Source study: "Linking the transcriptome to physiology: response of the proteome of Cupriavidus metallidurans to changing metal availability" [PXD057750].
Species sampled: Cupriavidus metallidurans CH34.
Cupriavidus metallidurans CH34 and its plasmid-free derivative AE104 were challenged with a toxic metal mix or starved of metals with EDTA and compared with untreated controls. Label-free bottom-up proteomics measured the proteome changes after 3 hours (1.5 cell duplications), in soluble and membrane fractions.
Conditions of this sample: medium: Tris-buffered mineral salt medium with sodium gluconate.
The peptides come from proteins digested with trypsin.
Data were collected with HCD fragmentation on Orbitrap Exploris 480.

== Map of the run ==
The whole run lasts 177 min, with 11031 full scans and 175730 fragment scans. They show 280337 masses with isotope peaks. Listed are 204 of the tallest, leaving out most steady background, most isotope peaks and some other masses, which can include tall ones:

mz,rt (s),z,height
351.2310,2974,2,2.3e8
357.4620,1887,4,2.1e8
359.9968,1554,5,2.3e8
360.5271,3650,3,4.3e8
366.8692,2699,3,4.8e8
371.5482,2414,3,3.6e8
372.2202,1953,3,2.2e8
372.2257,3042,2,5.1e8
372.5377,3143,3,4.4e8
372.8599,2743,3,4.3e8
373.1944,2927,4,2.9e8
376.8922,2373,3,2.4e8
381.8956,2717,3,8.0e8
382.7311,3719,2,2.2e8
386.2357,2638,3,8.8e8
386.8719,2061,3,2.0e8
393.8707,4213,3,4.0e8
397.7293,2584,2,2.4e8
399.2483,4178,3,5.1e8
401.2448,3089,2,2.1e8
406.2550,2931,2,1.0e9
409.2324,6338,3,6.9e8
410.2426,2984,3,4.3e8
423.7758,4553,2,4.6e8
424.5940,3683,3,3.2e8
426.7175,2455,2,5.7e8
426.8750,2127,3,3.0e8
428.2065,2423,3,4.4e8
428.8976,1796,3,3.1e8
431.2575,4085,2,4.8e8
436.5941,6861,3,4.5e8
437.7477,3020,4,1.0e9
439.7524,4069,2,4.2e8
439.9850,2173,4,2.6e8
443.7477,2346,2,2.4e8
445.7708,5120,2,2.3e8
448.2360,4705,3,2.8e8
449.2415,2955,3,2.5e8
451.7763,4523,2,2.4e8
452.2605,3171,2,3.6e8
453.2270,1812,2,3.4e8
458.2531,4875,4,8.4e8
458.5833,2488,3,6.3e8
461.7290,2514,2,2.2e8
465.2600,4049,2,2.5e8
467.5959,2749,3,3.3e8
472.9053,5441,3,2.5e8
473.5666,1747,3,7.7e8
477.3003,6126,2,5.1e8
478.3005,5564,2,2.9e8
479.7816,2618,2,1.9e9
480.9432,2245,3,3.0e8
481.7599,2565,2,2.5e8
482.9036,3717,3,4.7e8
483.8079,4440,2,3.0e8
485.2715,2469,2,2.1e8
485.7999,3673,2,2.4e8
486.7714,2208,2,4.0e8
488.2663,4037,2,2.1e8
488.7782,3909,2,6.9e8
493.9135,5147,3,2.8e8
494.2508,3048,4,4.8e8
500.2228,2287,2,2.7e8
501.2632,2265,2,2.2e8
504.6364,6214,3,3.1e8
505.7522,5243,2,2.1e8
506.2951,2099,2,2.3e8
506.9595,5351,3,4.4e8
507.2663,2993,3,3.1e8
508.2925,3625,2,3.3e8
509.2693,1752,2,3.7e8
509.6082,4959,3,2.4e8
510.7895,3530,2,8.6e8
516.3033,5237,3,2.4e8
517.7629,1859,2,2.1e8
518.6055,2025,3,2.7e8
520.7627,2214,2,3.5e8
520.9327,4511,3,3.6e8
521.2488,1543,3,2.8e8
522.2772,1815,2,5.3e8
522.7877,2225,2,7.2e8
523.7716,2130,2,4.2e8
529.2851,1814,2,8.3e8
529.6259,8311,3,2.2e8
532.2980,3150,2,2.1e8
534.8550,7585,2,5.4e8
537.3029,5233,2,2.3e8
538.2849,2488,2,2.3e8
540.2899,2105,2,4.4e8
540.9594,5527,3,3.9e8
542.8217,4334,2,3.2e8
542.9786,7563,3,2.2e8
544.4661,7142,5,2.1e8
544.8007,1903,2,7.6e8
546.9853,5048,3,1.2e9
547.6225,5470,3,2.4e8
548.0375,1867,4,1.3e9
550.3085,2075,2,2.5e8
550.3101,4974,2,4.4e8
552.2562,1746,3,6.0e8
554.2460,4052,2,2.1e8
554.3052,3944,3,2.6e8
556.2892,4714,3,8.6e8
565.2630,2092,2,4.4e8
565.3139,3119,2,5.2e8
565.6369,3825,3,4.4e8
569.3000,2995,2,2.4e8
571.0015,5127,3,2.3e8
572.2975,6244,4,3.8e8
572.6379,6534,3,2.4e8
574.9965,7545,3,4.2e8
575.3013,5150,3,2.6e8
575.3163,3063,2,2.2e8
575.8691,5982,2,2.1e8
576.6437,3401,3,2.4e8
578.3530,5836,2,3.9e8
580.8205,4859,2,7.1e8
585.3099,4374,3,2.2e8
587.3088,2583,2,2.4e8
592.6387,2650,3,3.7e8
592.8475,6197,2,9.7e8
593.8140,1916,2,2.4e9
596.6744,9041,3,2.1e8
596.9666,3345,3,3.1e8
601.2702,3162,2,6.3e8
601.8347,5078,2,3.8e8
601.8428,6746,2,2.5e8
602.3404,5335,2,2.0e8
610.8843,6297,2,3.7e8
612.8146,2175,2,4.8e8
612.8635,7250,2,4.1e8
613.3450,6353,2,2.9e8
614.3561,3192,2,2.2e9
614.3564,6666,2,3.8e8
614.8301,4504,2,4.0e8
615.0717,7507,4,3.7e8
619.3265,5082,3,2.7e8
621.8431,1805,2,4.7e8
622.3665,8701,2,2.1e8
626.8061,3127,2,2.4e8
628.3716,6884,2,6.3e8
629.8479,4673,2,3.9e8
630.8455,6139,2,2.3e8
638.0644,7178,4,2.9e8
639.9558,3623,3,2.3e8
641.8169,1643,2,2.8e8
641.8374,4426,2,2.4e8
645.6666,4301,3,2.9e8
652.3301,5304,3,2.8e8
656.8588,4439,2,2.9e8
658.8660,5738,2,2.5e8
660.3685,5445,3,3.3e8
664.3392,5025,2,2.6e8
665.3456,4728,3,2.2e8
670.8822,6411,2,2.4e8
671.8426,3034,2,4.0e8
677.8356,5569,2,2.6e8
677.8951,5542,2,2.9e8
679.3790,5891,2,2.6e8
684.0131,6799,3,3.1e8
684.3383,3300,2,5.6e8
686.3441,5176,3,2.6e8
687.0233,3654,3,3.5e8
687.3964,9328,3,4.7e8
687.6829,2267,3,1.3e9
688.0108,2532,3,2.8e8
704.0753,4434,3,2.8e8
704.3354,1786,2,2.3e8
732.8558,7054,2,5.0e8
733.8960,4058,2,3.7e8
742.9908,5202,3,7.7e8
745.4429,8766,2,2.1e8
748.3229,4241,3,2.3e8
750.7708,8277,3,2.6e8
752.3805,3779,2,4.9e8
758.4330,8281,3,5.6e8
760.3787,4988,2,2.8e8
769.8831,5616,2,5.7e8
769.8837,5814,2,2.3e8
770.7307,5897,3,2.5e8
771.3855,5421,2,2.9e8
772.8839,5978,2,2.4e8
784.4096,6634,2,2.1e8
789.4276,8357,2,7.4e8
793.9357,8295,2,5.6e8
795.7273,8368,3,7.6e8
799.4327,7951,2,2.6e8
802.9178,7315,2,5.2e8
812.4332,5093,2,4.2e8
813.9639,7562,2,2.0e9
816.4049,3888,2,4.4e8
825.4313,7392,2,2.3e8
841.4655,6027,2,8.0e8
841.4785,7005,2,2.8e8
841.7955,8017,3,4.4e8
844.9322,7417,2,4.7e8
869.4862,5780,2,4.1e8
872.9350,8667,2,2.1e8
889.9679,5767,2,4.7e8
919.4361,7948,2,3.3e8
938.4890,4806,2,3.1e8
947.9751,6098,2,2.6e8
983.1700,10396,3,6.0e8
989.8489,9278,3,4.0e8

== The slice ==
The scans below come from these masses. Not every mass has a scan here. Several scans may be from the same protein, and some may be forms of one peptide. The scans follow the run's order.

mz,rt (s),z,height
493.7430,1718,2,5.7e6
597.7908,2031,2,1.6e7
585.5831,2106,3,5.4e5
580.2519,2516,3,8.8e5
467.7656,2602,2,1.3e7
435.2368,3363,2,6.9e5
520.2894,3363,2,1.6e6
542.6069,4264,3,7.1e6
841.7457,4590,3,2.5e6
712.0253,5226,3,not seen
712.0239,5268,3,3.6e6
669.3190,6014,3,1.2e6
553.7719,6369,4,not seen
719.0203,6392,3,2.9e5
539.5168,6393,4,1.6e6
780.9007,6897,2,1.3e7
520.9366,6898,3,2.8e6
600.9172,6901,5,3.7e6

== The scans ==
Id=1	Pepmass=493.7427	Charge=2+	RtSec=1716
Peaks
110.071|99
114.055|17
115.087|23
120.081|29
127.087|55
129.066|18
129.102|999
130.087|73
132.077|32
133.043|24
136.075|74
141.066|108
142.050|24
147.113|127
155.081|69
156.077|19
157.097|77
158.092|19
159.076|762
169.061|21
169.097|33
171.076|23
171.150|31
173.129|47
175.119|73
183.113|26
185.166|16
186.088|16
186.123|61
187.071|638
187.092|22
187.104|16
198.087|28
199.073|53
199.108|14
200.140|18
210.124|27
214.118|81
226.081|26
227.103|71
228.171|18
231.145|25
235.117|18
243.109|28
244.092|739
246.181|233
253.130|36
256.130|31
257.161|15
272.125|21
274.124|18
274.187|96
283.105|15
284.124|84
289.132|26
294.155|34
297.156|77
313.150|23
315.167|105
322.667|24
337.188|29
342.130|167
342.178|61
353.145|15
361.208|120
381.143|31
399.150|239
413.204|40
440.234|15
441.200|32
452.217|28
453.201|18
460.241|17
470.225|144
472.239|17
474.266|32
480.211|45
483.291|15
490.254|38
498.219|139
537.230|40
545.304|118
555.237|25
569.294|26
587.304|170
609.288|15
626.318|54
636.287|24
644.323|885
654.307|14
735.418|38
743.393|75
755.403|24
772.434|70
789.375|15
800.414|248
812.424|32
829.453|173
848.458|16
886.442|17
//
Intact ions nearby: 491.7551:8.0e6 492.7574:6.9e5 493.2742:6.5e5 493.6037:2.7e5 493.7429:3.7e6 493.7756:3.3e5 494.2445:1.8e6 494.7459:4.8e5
Fragment assignments:
  147.113 y1
  246.181 y2
  361.208 y3
  490.254 y4
  587.304 y5
  294.155 y5^2+
  644.323 y6
  322.667 y6^2+
  743.393 y7
  800.414 y8
  187.071 b2
  244.092 b3
  129.102 y1-H2O
  130.087 y1-NH3
  228.171 y2-H2O
  472.239 y4-H2O
  569.294 y5-H2O
  626.318 y6-H2O
  169.061 b2-H2O
  226.081 b3-H2O
  159.076 a2
  127.087 int. GP-CO
  129.066 int. AG
  155.081 int. GP
  157.097 int. GV
  199.108 int. PE-CO
  214.118 int. GVG
  227.103 int. PE
  284.124 int. GPE
  342.130 int. PED
  399.150 int. GPED
  441.200 int. PEDV
Match: DAGVGPEDVK (confident)
Protein: Chaperone protein HscA homolog (hscA, Q1LPL1)

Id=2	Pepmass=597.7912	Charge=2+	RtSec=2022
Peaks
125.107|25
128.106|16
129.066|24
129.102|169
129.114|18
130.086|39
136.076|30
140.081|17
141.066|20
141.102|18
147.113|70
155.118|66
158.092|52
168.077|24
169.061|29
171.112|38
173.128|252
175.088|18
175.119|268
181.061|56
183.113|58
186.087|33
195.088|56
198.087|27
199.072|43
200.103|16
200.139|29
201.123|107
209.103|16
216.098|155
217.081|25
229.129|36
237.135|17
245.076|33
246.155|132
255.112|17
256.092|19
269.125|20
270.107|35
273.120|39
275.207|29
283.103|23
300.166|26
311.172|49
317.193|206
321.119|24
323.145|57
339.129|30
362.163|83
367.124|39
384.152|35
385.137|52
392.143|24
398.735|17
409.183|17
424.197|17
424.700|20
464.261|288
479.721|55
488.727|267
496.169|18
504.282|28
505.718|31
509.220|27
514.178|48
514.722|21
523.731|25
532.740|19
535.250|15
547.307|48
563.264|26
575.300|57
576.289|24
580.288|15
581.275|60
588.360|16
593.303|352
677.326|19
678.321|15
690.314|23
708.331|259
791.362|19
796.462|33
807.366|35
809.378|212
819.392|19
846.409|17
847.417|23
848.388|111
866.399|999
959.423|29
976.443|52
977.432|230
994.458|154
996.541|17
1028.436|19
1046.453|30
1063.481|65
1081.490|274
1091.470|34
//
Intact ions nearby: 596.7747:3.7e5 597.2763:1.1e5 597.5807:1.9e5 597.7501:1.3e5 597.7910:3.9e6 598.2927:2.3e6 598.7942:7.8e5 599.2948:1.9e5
Fragment assignments:
  175.119 y1
  246.155 y2
  317.193 y3
  464.261 y4
  593.303 y5
  708.331 y6
  809.378 y7
  866.399 y8
  994.458 y9
  1081.490 y10
  201.123 b2
  158.092 y1-NH3
  229.129 y2-NH3
  300.166 y3-NH3
  690.314 y6-H2O
  791.362 y7-H2O
  848.388 y8-H2O
  424.700 y8-H2O^2+
  976.443 y9-H2O
  977.432 y9-NH3
  488.727 y9-H2O^2+
  1063.481 y10-H2O
  532.740 y10-NH3^2+
  183.113 b2-H2O
  311.172 b3-H2O
  173.128 a2
  186.087 int. QG
  198.087 int. SQ-H2O
  199.072 int. TD-H2O
  216.098 int. SQ
  217.081 int. TD
  245.076 int. DE
  273.120 int. SQG
  392.143 int. DEF
  129.114 imm R
Match: LSQGTDEFAAR (confident)
Protein: Chaperone protein HscA homolog (hscA, Q1LPL1)

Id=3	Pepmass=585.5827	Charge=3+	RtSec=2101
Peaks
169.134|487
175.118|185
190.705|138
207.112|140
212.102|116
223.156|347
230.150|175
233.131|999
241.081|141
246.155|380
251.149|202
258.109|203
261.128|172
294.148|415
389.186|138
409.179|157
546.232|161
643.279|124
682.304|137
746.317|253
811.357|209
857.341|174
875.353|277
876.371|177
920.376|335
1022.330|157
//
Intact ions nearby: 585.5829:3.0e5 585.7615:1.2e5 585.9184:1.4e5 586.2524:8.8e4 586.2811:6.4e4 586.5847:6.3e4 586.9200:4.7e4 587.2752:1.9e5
Fragment assignments:
  294.148 y2
  409.179 y3
  546.232 y4
  746.317 y6
  875.353 y7
  261.128 b2
  389.186 b3
  230.150 y2-CH4SO
  811.357 y7-CH4SO
  857.341 y7-H2O
  233.131 a2
  258.109 int. QE
Match: M(ox)LQESFQEAEHDM(ox)K (confident)
Protein: Chaperone protein HscA homolog (hscA, Q1LPL1)

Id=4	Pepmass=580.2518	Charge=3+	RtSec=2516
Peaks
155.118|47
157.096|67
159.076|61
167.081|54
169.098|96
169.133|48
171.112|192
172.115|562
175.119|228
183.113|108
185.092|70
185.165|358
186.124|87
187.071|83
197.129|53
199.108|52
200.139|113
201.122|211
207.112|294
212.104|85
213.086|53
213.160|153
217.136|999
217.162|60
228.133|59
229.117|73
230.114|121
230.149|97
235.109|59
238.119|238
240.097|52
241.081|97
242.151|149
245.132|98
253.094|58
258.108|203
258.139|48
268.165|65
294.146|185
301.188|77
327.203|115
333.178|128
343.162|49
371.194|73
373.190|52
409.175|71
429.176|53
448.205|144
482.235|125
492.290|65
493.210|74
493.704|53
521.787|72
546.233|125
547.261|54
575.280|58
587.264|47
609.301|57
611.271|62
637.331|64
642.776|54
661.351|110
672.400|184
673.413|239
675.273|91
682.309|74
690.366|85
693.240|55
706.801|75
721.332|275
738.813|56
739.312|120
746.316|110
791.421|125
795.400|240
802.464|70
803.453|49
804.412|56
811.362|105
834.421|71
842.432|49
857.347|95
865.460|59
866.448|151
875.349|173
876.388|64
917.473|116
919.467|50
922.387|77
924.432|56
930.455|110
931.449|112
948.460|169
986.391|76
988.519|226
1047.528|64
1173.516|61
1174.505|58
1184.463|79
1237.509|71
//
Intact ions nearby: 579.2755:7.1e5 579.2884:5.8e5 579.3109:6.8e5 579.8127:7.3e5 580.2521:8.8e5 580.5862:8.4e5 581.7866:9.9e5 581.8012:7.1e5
Against scan 3, this peptide measures about 15.99 Da lighter. Recurring here: scan 3's y2, y3, y4, y6 and y7. Shifted by that mass: that scan's b2 to 245.132, b3 to 373.190.
Fragment assignments:
  294.146 y2
  409.175 y3
  546.233 y4
  675.273 y5
  746.316 y6
  875.349 y7
  1237.509 y10
  245.132 b2
  373.190 b3
  230.149 y2-CH4SO
  482.235 y4-CH4SO
  682.309 y6-CH4SO
  857.347 y7-H2O
  429.176 y7-H2O^2+
  986.391 y8-NH3
  493.210 y8-H2O^2+
  493.704 y8-NH3^2+
  1173.516 y10-CH4SO
  738.813 y12-H2O^2+
  217.136 a2
  371.194 int. LQE
Match: MLQESFQEAEHDM(ox)K (confident)
Protein: Chaperone protein HscA homolog (hscA, Q1LPL1)

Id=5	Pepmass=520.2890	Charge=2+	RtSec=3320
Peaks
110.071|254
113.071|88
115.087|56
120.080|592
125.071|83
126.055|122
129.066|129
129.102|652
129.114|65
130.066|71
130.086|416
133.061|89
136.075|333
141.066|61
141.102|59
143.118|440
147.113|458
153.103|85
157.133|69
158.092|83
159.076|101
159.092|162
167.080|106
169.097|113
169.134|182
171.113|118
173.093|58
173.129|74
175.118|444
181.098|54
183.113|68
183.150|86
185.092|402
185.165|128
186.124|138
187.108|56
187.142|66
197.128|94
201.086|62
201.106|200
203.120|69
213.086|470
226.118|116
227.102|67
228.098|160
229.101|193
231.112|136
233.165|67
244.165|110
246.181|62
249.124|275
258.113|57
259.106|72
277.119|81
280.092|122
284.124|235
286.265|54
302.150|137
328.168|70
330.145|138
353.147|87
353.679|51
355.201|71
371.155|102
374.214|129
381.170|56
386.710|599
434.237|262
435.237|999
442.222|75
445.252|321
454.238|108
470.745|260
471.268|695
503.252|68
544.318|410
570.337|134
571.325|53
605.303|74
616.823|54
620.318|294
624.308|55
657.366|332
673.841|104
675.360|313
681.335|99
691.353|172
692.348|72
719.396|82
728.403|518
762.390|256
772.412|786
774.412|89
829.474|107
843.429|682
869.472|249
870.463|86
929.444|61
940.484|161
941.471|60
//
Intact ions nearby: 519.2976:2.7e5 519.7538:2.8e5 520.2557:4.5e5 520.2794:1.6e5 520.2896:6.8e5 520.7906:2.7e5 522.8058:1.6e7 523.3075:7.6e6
Fragment assignments:
  175.118 y1
  374.214 y4
  445.252 y5
  544.318 y6
  675.360 y7
  772.412 y8
  386.710 y8^2+
  869.472 y9
  435.237 y9^2+
  171.113 b2
  158.092 y1-NH3
  153.103 b2-H2O
  143.118 a2
  328.168 int. PMV
  129.114 imm R
Match: GIPPMVAGAAR (confident)
Protein: Chaperone protein HscA homolog (hscA, Q1LPL1)
Likely interfering peptide: EFAAWTGTR/2 at m/z 519.75, with b2 277.119, y4 434.237, y5 620.318, y6 691.353, y7 762.390

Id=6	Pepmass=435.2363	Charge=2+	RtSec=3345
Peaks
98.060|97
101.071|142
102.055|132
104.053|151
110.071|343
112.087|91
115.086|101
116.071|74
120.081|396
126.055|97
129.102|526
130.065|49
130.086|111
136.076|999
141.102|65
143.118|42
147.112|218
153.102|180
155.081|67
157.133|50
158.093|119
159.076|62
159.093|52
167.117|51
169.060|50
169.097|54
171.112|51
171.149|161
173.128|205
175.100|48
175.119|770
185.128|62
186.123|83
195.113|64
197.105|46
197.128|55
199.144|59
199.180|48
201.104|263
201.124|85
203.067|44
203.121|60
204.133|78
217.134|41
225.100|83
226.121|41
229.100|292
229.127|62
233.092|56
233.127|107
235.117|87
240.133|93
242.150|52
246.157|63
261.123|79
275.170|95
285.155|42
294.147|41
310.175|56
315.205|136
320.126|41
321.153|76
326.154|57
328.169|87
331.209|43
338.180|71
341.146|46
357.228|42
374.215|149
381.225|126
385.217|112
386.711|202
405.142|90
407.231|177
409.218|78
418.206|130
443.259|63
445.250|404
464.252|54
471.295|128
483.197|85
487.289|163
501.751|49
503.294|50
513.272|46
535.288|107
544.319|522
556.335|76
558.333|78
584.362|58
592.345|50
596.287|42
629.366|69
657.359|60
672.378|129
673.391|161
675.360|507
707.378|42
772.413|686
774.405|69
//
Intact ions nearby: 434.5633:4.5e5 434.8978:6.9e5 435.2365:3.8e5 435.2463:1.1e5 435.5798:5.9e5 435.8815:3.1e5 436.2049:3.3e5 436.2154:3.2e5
Relative to scan 5, the neutral mass is about 170.11 Da lighter. The two peak together, so the shorter may have broken off the longer in the ion source. The peaks in common include scan 5's y1, y4, y5, y6, y7, y8 and y8^2+.
Fragment assignments:
  175.119 y1
  246.157 y2
  374.215 y4
  445.250 y5
  544.319 y6
  675.360 y7
  338.180 y7^2+
  772.413 y8
  386.711 y8^2+
  195.113 b2
  326.154 b3
  158.093 y1-NH3
  229.127 y2-NH3
  167.117 a2
  328.169 int. PMV
  104.053 imm M
  112.087 imm R-NH3
Match: PPMVAGAAR (confident)
Protein: Chaperone protein HscA homolog (hscA, Q1LPL1)

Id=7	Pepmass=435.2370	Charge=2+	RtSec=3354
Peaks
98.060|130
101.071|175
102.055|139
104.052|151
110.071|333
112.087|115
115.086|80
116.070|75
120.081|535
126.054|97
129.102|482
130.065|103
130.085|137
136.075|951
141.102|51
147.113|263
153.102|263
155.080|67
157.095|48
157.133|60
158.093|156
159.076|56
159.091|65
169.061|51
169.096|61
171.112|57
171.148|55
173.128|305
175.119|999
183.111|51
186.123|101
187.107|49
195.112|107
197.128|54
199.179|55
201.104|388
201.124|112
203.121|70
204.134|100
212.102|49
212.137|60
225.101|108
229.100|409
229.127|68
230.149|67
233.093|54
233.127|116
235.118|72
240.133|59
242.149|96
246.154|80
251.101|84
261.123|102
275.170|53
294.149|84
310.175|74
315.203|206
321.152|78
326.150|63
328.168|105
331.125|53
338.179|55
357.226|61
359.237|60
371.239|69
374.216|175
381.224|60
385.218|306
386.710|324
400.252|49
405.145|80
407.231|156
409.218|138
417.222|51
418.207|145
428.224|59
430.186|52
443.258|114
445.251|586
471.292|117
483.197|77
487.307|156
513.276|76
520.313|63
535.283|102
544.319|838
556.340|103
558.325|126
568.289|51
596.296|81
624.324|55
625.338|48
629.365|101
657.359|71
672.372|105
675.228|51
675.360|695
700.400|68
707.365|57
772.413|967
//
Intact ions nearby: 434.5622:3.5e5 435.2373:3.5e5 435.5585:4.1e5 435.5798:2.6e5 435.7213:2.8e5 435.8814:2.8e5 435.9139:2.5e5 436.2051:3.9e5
Same precursor as scan 6 and at about the same time. Recurring here: that scan's y2, y4, y5, y6, y7, y7^2+, y8 and y8^2+.
Fragment assignments:
  175.119 y1
  246.154 y2
  374.216 y4
  445.251 y5
  544.319 y6
  675.360 y7
  338.179 y7^2+
  772.413 y8
  386.710 y8^2+
  195.112 b2
  326.150 b3
  624.324 b7
  158.093 y1-NH3
  229.127 y2-NH3
  428.224 y5-NH3
  328.168 int. PMV
  104.052 imm M
  112.087 imm R-NH3
Match: PPMVAGAAR (confident)
Protein: Chaperone protein HscA homolog (hscA, Q1LPL1)

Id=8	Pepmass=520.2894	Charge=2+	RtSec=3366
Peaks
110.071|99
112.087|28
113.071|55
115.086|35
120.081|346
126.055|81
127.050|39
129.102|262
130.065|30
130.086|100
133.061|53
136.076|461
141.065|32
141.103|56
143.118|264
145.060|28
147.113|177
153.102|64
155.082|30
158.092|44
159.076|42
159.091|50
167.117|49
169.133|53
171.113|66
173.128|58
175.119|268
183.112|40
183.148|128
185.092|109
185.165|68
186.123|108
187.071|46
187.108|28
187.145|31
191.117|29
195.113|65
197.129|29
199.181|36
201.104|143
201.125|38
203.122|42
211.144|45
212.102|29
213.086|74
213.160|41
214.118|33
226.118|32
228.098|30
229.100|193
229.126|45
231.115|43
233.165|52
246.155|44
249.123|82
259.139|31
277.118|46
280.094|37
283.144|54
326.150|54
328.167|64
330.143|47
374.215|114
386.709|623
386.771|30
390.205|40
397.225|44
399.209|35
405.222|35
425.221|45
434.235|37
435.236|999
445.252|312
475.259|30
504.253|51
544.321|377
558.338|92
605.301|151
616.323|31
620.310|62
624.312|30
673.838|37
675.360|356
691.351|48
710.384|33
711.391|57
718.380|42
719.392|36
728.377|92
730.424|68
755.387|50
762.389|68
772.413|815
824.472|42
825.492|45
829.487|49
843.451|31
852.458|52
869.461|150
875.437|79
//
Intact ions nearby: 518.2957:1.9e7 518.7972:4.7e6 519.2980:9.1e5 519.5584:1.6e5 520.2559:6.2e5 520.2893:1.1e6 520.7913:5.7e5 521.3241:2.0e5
The same precursor as scan 5. Recurring here: scan 5's y4, y5, y6, y7, y8, y8^2+, y9 and y9^2+.
Fragment assignments:
  175.119 y1
  246.155 y2
  374.215 y4
  445.252 y5
  544.321 y6
  675.360 y7
  772.413 y8
  386.709 y8^2+
  869.461 y9
  435.236 y9^2+
  171.113 b2
  158.092 y1-NH3
  755.387 y8-NH3
  153.102 b2-H2O
  143.118 a2
  167.117 int. PP-CO
  183.148 int. IP-CO
  195.113 int. PP
  201.104 int. PM-CO
  203.122 int. MV-CO
  211.144 int. IP
  229.100 int. PM
  231.115 int. MV
  326.150 int. PPM
  328.167 int. PMV
  425.221 int. PPMV
  112.087 imm R-NH3
Match: GIPPMVAGAAR (confident)
Protein: Chaperone protein HscA homolog (hscA, Q1LPL1)

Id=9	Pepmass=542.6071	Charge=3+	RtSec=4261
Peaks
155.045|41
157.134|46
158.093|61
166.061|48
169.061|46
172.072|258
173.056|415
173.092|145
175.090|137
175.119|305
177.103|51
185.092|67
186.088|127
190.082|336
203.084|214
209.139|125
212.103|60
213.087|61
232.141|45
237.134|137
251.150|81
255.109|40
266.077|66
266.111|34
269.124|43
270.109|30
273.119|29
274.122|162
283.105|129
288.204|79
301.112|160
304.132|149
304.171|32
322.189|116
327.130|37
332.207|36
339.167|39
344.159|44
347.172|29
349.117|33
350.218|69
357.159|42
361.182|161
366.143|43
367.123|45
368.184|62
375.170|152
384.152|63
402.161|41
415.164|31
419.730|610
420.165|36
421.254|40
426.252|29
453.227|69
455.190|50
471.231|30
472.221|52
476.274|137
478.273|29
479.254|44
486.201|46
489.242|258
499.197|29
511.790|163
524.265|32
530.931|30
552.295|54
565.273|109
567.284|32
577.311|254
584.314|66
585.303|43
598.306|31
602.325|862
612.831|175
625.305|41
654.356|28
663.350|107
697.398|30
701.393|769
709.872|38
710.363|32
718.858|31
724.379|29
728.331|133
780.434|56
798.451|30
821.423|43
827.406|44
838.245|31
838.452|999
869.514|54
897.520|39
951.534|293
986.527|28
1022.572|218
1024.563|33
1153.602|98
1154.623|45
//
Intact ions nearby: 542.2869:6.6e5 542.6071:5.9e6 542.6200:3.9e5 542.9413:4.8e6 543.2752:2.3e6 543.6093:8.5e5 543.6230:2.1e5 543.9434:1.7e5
Fragment assignments:
  175.119 y1
  361.182 y3
  489.242 y4
  602.325 y5
  701.393 y6
  838.452 y7
  419.730 y7^2+
  951.534 y8
  476.274 y8^2+
  1022.572 y9
  511.790 y9^2+
  577.311 y10^2+
  612.831 y11^2+
  663.350 y12^2+
  173.056 b2
  301.112 b3
  402.161 b4
  158.093 y1-NH3
  344.159 y3-NH3
  471.231 y4-H2O
  584.314 y5-H2O
  585.303 y5-NH3
  821.423 y7-NH3
  155.045 b2-H2O
  283.105 b3-H2O
  384.152 b4-H2O
  455.190 b5-H2O
  273.119 a3
  173.092 int. TA
  175.090 int. AM-CO
  186.088 int. GQ
  203.084 int. AM
  209.139 int. HV-CO
  237.134 int. HV
  251.150 int. IH
  274.122 int. AMA
  304.132 int. TAM
  322.189 int. AIH
  350.218 int. IHV
  375.170 int. TAMA
  421.254 int. AIHV
  453.227 int. MAIH
  478.273 int. HVLQ
Match: DGQTAMAIHVLQGER (confident)
Protein: Chaperone protein HscA homolog (hscA, Q1LPL1)

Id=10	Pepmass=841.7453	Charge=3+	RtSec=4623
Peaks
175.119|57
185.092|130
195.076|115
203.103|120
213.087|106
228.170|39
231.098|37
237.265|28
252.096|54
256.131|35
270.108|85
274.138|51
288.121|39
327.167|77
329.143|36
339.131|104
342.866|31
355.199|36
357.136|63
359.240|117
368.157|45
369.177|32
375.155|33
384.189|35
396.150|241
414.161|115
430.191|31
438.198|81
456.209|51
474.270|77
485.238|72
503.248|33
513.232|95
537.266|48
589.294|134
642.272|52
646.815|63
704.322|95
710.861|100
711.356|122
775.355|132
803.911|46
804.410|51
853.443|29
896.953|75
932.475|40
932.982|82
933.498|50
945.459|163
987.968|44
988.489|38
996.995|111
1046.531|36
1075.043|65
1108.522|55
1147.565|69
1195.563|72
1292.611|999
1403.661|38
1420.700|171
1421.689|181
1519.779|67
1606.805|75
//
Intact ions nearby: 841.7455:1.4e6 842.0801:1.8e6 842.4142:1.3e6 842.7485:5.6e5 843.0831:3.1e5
Fragment assignments:
  175.119 y1
  359.240 y3
  474.270 y4
  589.294 y5
  704.322 y6
  775.355 y7
  945.459 y9
  1108.522 y10
  1195.563 y11
  1292.611 y12
  646.815 y12^2+
  1420.700 y13
  710.861 y13^2+
  1519.779 y14
  1606.805 y15
  803.911 y15^2+
  853.443 y16^2+
  896.953 y17^2+
  932.475 y18^2+
  996.995 y19^2+
  1046.531 y20^2+
  1075.043 y21^2+
  231.098 b2
  288.121 b3
  375.155 b4
  988.489 y19-NH3^2+
  213.087 b2-H2O
  270.108 b3-H2O
  357.136 b4-H2O
  414.161 b5-H2O
  513.232 b6-H2O
  642.272 b7-H2O
  203.103 a2
  185.092 int. PS
  228.170 int. VK
  256.131 int. SVS-H2O
  274.138 int. SVS
  804.410 y15^2+ M+1
  932.982 y18^2+ M+1
Match: ETGSGVEASVSVKPSYGLADDDIAR (confident)
Protein: Chaperone protein HscA homolog (hscA, Q1LPL1)

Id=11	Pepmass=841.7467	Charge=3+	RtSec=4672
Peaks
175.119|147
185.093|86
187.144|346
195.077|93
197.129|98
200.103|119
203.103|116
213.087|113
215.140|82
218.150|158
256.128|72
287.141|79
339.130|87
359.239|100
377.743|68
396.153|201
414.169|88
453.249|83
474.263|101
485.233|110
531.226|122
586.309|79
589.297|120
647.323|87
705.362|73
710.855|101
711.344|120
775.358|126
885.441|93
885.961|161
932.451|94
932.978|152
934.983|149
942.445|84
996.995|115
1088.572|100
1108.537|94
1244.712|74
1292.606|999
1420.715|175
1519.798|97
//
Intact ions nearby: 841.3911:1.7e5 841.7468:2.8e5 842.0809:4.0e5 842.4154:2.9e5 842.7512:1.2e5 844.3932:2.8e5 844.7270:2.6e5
The same precursor as scan 10. Shared peaks include that scan's y5, y7, y10, y12, y13, y13^2+, y14 and y19^2+.
Fragment assignments:
  175.119 y1
  359.239 y3
  474.263 y4
  589.297 y5
  775.358 y7
  1108.537 y10
  1292.606 y12
  1420.715 y13
  710.855 y13^2+
  1519.798 y14
  996.995 y19^2+
  213.087 b2-H2O
  414.169 b5-H2O
  203.103 a2
  185.093 int. PS
Match: ETGSGVEASVSVKPSYGLADDDIAR (probable)
Protein: Chaperone protein HscA homolog (hscA, Q1LPL1)

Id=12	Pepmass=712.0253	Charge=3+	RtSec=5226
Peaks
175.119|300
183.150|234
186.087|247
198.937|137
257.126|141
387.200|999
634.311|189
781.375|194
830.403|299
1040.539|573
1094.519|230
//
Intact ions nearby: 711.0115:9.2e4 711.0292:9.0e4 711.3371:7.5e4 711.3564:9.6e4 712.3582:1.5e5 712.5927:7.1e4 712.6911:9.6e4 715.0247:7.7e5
Fragment assignments:
  175.119 y1
  387.200 y3
  830.403 y7
  1040.539 y9
  1094.519 b10
  186.087 int. GQ
  257.126 int. QQ
Match: KAVGDYFGQQPLTNLDPDR (probable)
Protein: Chaperone protein HscA homolog (hscA, Q1LPL1)

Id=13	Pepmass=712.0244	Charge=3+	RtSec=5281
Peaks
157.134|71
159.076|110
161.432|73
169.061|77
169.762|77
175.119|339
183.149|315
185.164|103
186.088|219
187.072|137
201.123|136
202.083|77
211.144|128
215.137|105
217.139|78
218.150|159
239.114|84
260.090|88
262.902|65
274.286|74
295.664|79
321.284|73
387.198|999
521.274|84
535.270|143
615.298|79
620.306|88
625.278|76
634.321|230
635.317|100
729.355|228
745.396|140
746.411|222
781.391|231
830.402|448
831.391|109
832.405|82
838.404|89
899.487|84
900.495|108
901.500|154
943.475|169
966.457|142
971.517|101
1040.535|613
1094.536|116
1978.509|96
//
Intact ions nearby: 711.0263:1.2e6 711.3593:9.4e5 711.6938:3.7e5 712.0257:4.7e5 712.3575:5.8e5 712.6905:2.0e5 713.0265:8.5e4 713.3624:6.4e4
Same precursor as scan 12. The peaks in common include that scan's b10, y1, y3, y7 and y9.
Fragment assignments:
  175.119 y1
  387.198 y3
  615.298 y5
  729.355 y6
  830.402 y7
  943.475 y8
  1040.535 y9
  832.405 y14^2+
  634.321 b6
  781.391 b7
  838.404 b8
  966.457 b9
  1094.536 b10
  183.149 int. PL-CO
  186.088 int. GQ
  211.144 int. PL
  215.137 int. LT
Match: KAVGDYFGQQPLTNLDPDR (confident)
Protein: Chaperone protein HscA homolog (hscA, Q1LPL1)

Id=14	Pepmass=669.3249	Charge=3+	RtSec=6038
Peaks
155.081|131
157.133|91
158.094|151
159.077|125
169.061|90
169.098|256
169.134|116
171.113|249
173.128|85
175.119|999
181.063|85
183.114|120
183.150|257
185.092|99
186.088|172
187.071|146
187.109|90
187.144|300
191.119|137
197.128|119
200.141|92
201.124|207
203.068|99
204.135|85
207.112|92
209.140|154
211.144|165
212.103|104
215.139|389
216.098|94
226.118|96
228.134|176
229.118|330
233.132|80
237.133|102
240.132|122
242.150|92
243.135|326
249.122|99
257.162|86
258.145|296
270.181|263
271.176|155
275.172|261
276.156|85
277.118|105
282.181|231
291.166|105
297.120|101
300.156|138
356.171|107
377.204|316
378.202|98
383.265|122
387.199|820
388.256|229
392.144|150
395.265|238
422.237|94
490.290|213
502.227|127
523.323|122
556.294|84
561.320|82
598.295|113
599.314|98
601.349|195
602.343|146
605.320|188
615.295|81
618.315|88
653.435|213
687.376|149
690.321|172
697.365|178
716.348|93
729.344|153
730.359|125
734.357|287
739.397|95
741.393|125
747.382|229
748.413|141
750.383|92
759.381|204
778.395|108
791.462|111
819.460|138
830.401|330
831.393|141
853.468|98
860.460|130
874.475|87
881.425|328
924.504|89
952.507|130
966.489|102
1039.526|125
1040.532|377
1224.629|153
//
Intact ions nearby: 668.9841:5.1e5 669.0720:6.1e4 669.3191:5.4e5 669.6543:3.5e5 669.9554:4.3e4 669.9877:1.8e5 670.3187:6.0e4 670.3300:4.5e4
Compared with scan 13, this peptide measures about 128.10 Da lighter. The peaks in common include scan 13's y1, y3, y6, y7 and y9.
Fragment assignments:
  175.119 y1
  387.199 y3
  502.227 y4
  729.344 y6
  830.401 y7
  1040.532 y9
  171.113 b2
  228.134 b3
  158.094 y1-NH3
  356.171 y6-H2O^2+
  200.141 a3
Match: AVGDYFGQQPLTNLDPDR (probable)
Protein: Chaperone protein HscA homolog (hscA, Q1LPL1)

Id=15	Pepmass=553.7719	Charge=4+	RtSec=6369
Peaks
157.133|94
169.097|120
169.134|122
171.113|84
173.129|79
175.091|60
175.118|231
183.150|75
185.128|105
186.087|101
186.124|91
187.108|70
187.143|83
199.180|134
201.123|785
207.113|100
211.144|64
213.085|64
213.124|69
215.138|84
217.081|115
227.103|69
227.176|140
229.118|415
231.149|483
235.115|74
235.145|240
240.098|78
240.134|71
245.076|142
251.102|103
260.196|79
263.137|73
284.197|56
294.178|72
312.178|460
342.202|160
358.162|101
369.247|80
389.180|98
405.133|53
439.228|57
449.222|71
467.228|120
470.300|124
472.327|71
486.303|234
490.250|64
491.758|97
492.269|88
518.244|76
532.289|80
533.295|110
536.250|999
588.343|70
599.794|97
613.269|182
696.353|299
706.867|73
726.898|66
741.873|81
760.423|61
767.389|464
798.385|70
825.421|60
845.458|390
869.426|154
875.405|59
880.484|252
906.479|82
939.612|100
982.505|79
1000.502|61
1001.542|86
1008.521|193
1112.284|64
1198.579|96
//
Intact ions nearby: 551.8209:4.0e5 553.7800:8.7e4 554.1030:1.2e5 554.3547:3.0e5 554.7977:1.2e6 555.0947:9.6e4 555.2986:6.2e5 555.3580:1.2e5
Fragment assignments:
  175.118 y1
  312.178 y2
  186.087 y4^3+
  613.269 y5
  798.385 y6
  869.426 y7
  982.505 y8
  491.758 y8^2+
  1198.579 y10
  599.794 y10^2+
  741.873 y13^2+
Match: AAVDELMANVSEIAK(cam)GEDHR (possible)
Protein: Chaperone protein HscA homolog (hscA, Q1LPL1), if the peptide is right

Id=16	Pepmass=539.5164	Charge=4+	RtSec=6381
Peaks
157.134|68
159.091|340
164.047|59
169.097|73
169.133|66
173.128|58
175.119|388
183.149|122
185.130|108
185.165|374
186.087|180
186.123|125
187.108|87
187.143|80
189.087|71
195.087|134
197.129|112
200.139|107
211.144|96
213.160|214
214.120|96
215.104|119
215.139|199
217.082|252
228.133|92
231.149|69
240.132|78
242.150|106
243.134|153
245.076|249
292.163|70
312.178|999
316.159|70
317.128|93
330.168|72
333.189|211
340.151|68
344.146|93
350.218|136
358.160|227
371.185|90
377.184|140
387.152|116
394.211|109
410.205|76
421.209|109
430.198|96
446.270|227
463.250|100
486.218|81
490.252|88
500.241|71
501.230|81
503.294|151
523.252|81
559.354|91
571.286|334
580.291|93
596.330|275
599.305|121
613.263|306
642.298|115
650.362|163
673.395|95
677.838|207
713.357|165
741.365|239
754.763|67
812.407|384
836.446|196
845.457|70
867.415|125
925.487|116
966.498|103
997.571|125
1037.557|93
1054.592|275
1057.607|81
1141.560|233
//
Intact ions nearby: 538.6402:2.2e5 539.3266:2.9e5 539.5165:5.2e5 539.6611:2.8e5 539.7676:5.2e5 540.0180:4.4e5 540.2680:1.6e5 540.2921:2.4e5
Fragment assignments:
  175.119 y1
  312.178 y2
  186.087 y4^3+
  613.263 y5
  741.365 y6
  371.185 y6^2+
  812.407 y7
  925.487 y8
  463.250 y8^2+
  1141.560 y10
  571.286 y10^2+
  677.838 y12^2+
  713.357 y13^2+
  242.150 b3
  486.218 b5
  599.305 b6
  317.128 int. MAN
  330.168 int. SEI
  340.151 int. DEL-H2O
  344.146 int. VDE
  358.160 int. DEL
Match: AAVDELMANVSEIAKGEDHR (confident)
Protein: Chaperone protein HscA homolog (hscA, Q1LPL1)

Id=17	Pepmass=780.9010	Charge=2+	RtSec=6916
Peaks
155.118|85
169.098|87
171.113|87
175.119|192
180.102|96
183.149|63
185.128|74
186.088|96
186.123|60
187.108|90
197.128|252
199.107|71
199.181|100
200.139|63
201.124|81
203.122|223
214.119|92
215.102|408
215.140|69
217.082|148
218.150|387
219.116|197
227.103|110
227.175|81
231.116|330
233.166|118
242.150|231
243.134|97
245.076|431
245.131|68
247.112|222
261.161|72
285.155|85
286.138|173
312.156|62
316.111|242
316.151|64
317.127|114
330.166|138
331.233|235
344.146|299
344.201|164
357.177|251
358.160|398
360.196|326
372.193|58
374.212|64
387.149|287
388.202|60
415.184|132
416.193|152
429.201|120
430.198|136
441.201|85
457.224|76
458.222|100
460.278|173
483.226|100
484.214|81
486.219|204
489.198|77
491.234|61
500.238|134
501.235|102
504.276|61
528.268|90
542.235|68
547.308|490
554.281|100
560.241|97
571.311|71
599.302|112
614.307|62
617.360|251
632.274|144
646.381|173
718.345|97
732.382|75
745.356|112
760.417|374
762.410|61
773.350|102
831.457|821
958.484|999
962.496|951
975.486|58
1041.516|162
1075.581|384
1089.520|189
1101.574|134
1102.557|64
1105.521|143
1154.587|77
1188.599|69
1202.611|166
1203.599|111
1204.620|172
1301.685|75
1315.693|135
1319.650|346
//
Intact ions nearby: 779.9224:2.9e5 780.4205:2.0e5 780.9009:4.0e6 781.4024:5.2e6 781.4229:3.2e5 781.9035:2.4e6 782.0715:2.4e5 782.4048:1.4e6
Compared with scan 16, this peptide measures about 594.25 Da lighter. Shared peaks include that scan's b3, b5 and b6. Moved by the same mass: scan 16's y8 to 331.233 (y3 here), y10 to 547.308 (y5 here).
Fragment assignments:
  218.150 y2
  331.233 y3
  460.278 y4
  547.308 y5
  646.381 y6
  760.417 y7
  831.457 y8
  962.496 y9
  1075.581 y10
  1204.620 y11
  1319.650 y12
  242.150 b3
  357.177 b4
  486.219 b5
  599.302 b6
  200.139 y2-H2O
  201.124 y2-NH3
  458.222 a5
  571.311 a6
  285.155 int. ANV
  286.138 int. AVD
  312.156 int. SEI-H2O
  316.151 int. VSE
  317.127 int. MAN
  330.166 int. SEI
  344.146 int. VDE
  358.160 int. DEL
  415.184 int. AVDE
  416.193 int. MANV
  489.198 int. DELM
Match: AAVDELMANVSEIAK (confident)
Protein: Chaperone protein HscA homolog (hscA, Q1LPL1)

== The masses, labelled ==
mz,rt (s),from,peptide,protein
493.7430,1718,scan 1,DAGVGPEDVK,hscA
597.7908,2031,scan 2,LSQGTDEFAAR,hscA
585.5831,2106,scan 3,M(ox)LQESFQEAEHDM(ox)K,hscA
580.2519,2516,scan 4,MLQESFQEAEHDM(ox)K,hscA
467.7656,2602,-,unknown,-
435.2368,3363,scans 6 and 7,PPMVAGAAR,hscA
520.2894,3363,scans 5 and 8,GIPPMVAGAAR,hscA
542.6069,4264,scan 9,DGQTAMAIHVLQGER,hscA
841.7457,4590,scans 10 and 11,ETGSGVEASVSVKPSYGLADDDIAR,hscA
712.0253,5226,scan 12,KAVGDYFGQQPLTNLDPDR,hscA
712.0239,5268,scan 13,KAVGDYFGQQPLTNLDPDR,hscA
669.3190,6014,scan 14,AVGDYFGQQPLTNLDPDR,hscA
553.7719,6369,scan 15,AAVDELMANVSEIAK(cam)GEDHR (only a guess),"hscA, if the peptide is right"
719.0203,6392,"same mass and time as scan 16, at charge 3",AAVDELMANVSEIAKGEDHR,hscA
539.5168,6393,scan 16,AAVDELMANVSEIAKGEDHR,hscA
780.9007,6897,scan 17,AAVDELMANVSEIAK,hscA
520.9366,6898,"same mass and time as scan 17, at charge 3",AAVDELMANVSEIAK,hscA
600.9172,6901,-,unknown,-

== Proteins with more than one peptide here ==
- Scans 1, 2, 3, 4, 5, 6, 7, 8, 9, 10, 11, 12, 13, 14, 16 and 17: 11 peptides of Chaperone protein HscA homolog (hscA, Q1LPL1). These scans cover residues 324-333, 349-367, 432-446, 462-472, 491-529, 564-583 and 592-602 of its 621 residues. Scan 15 may belong here too.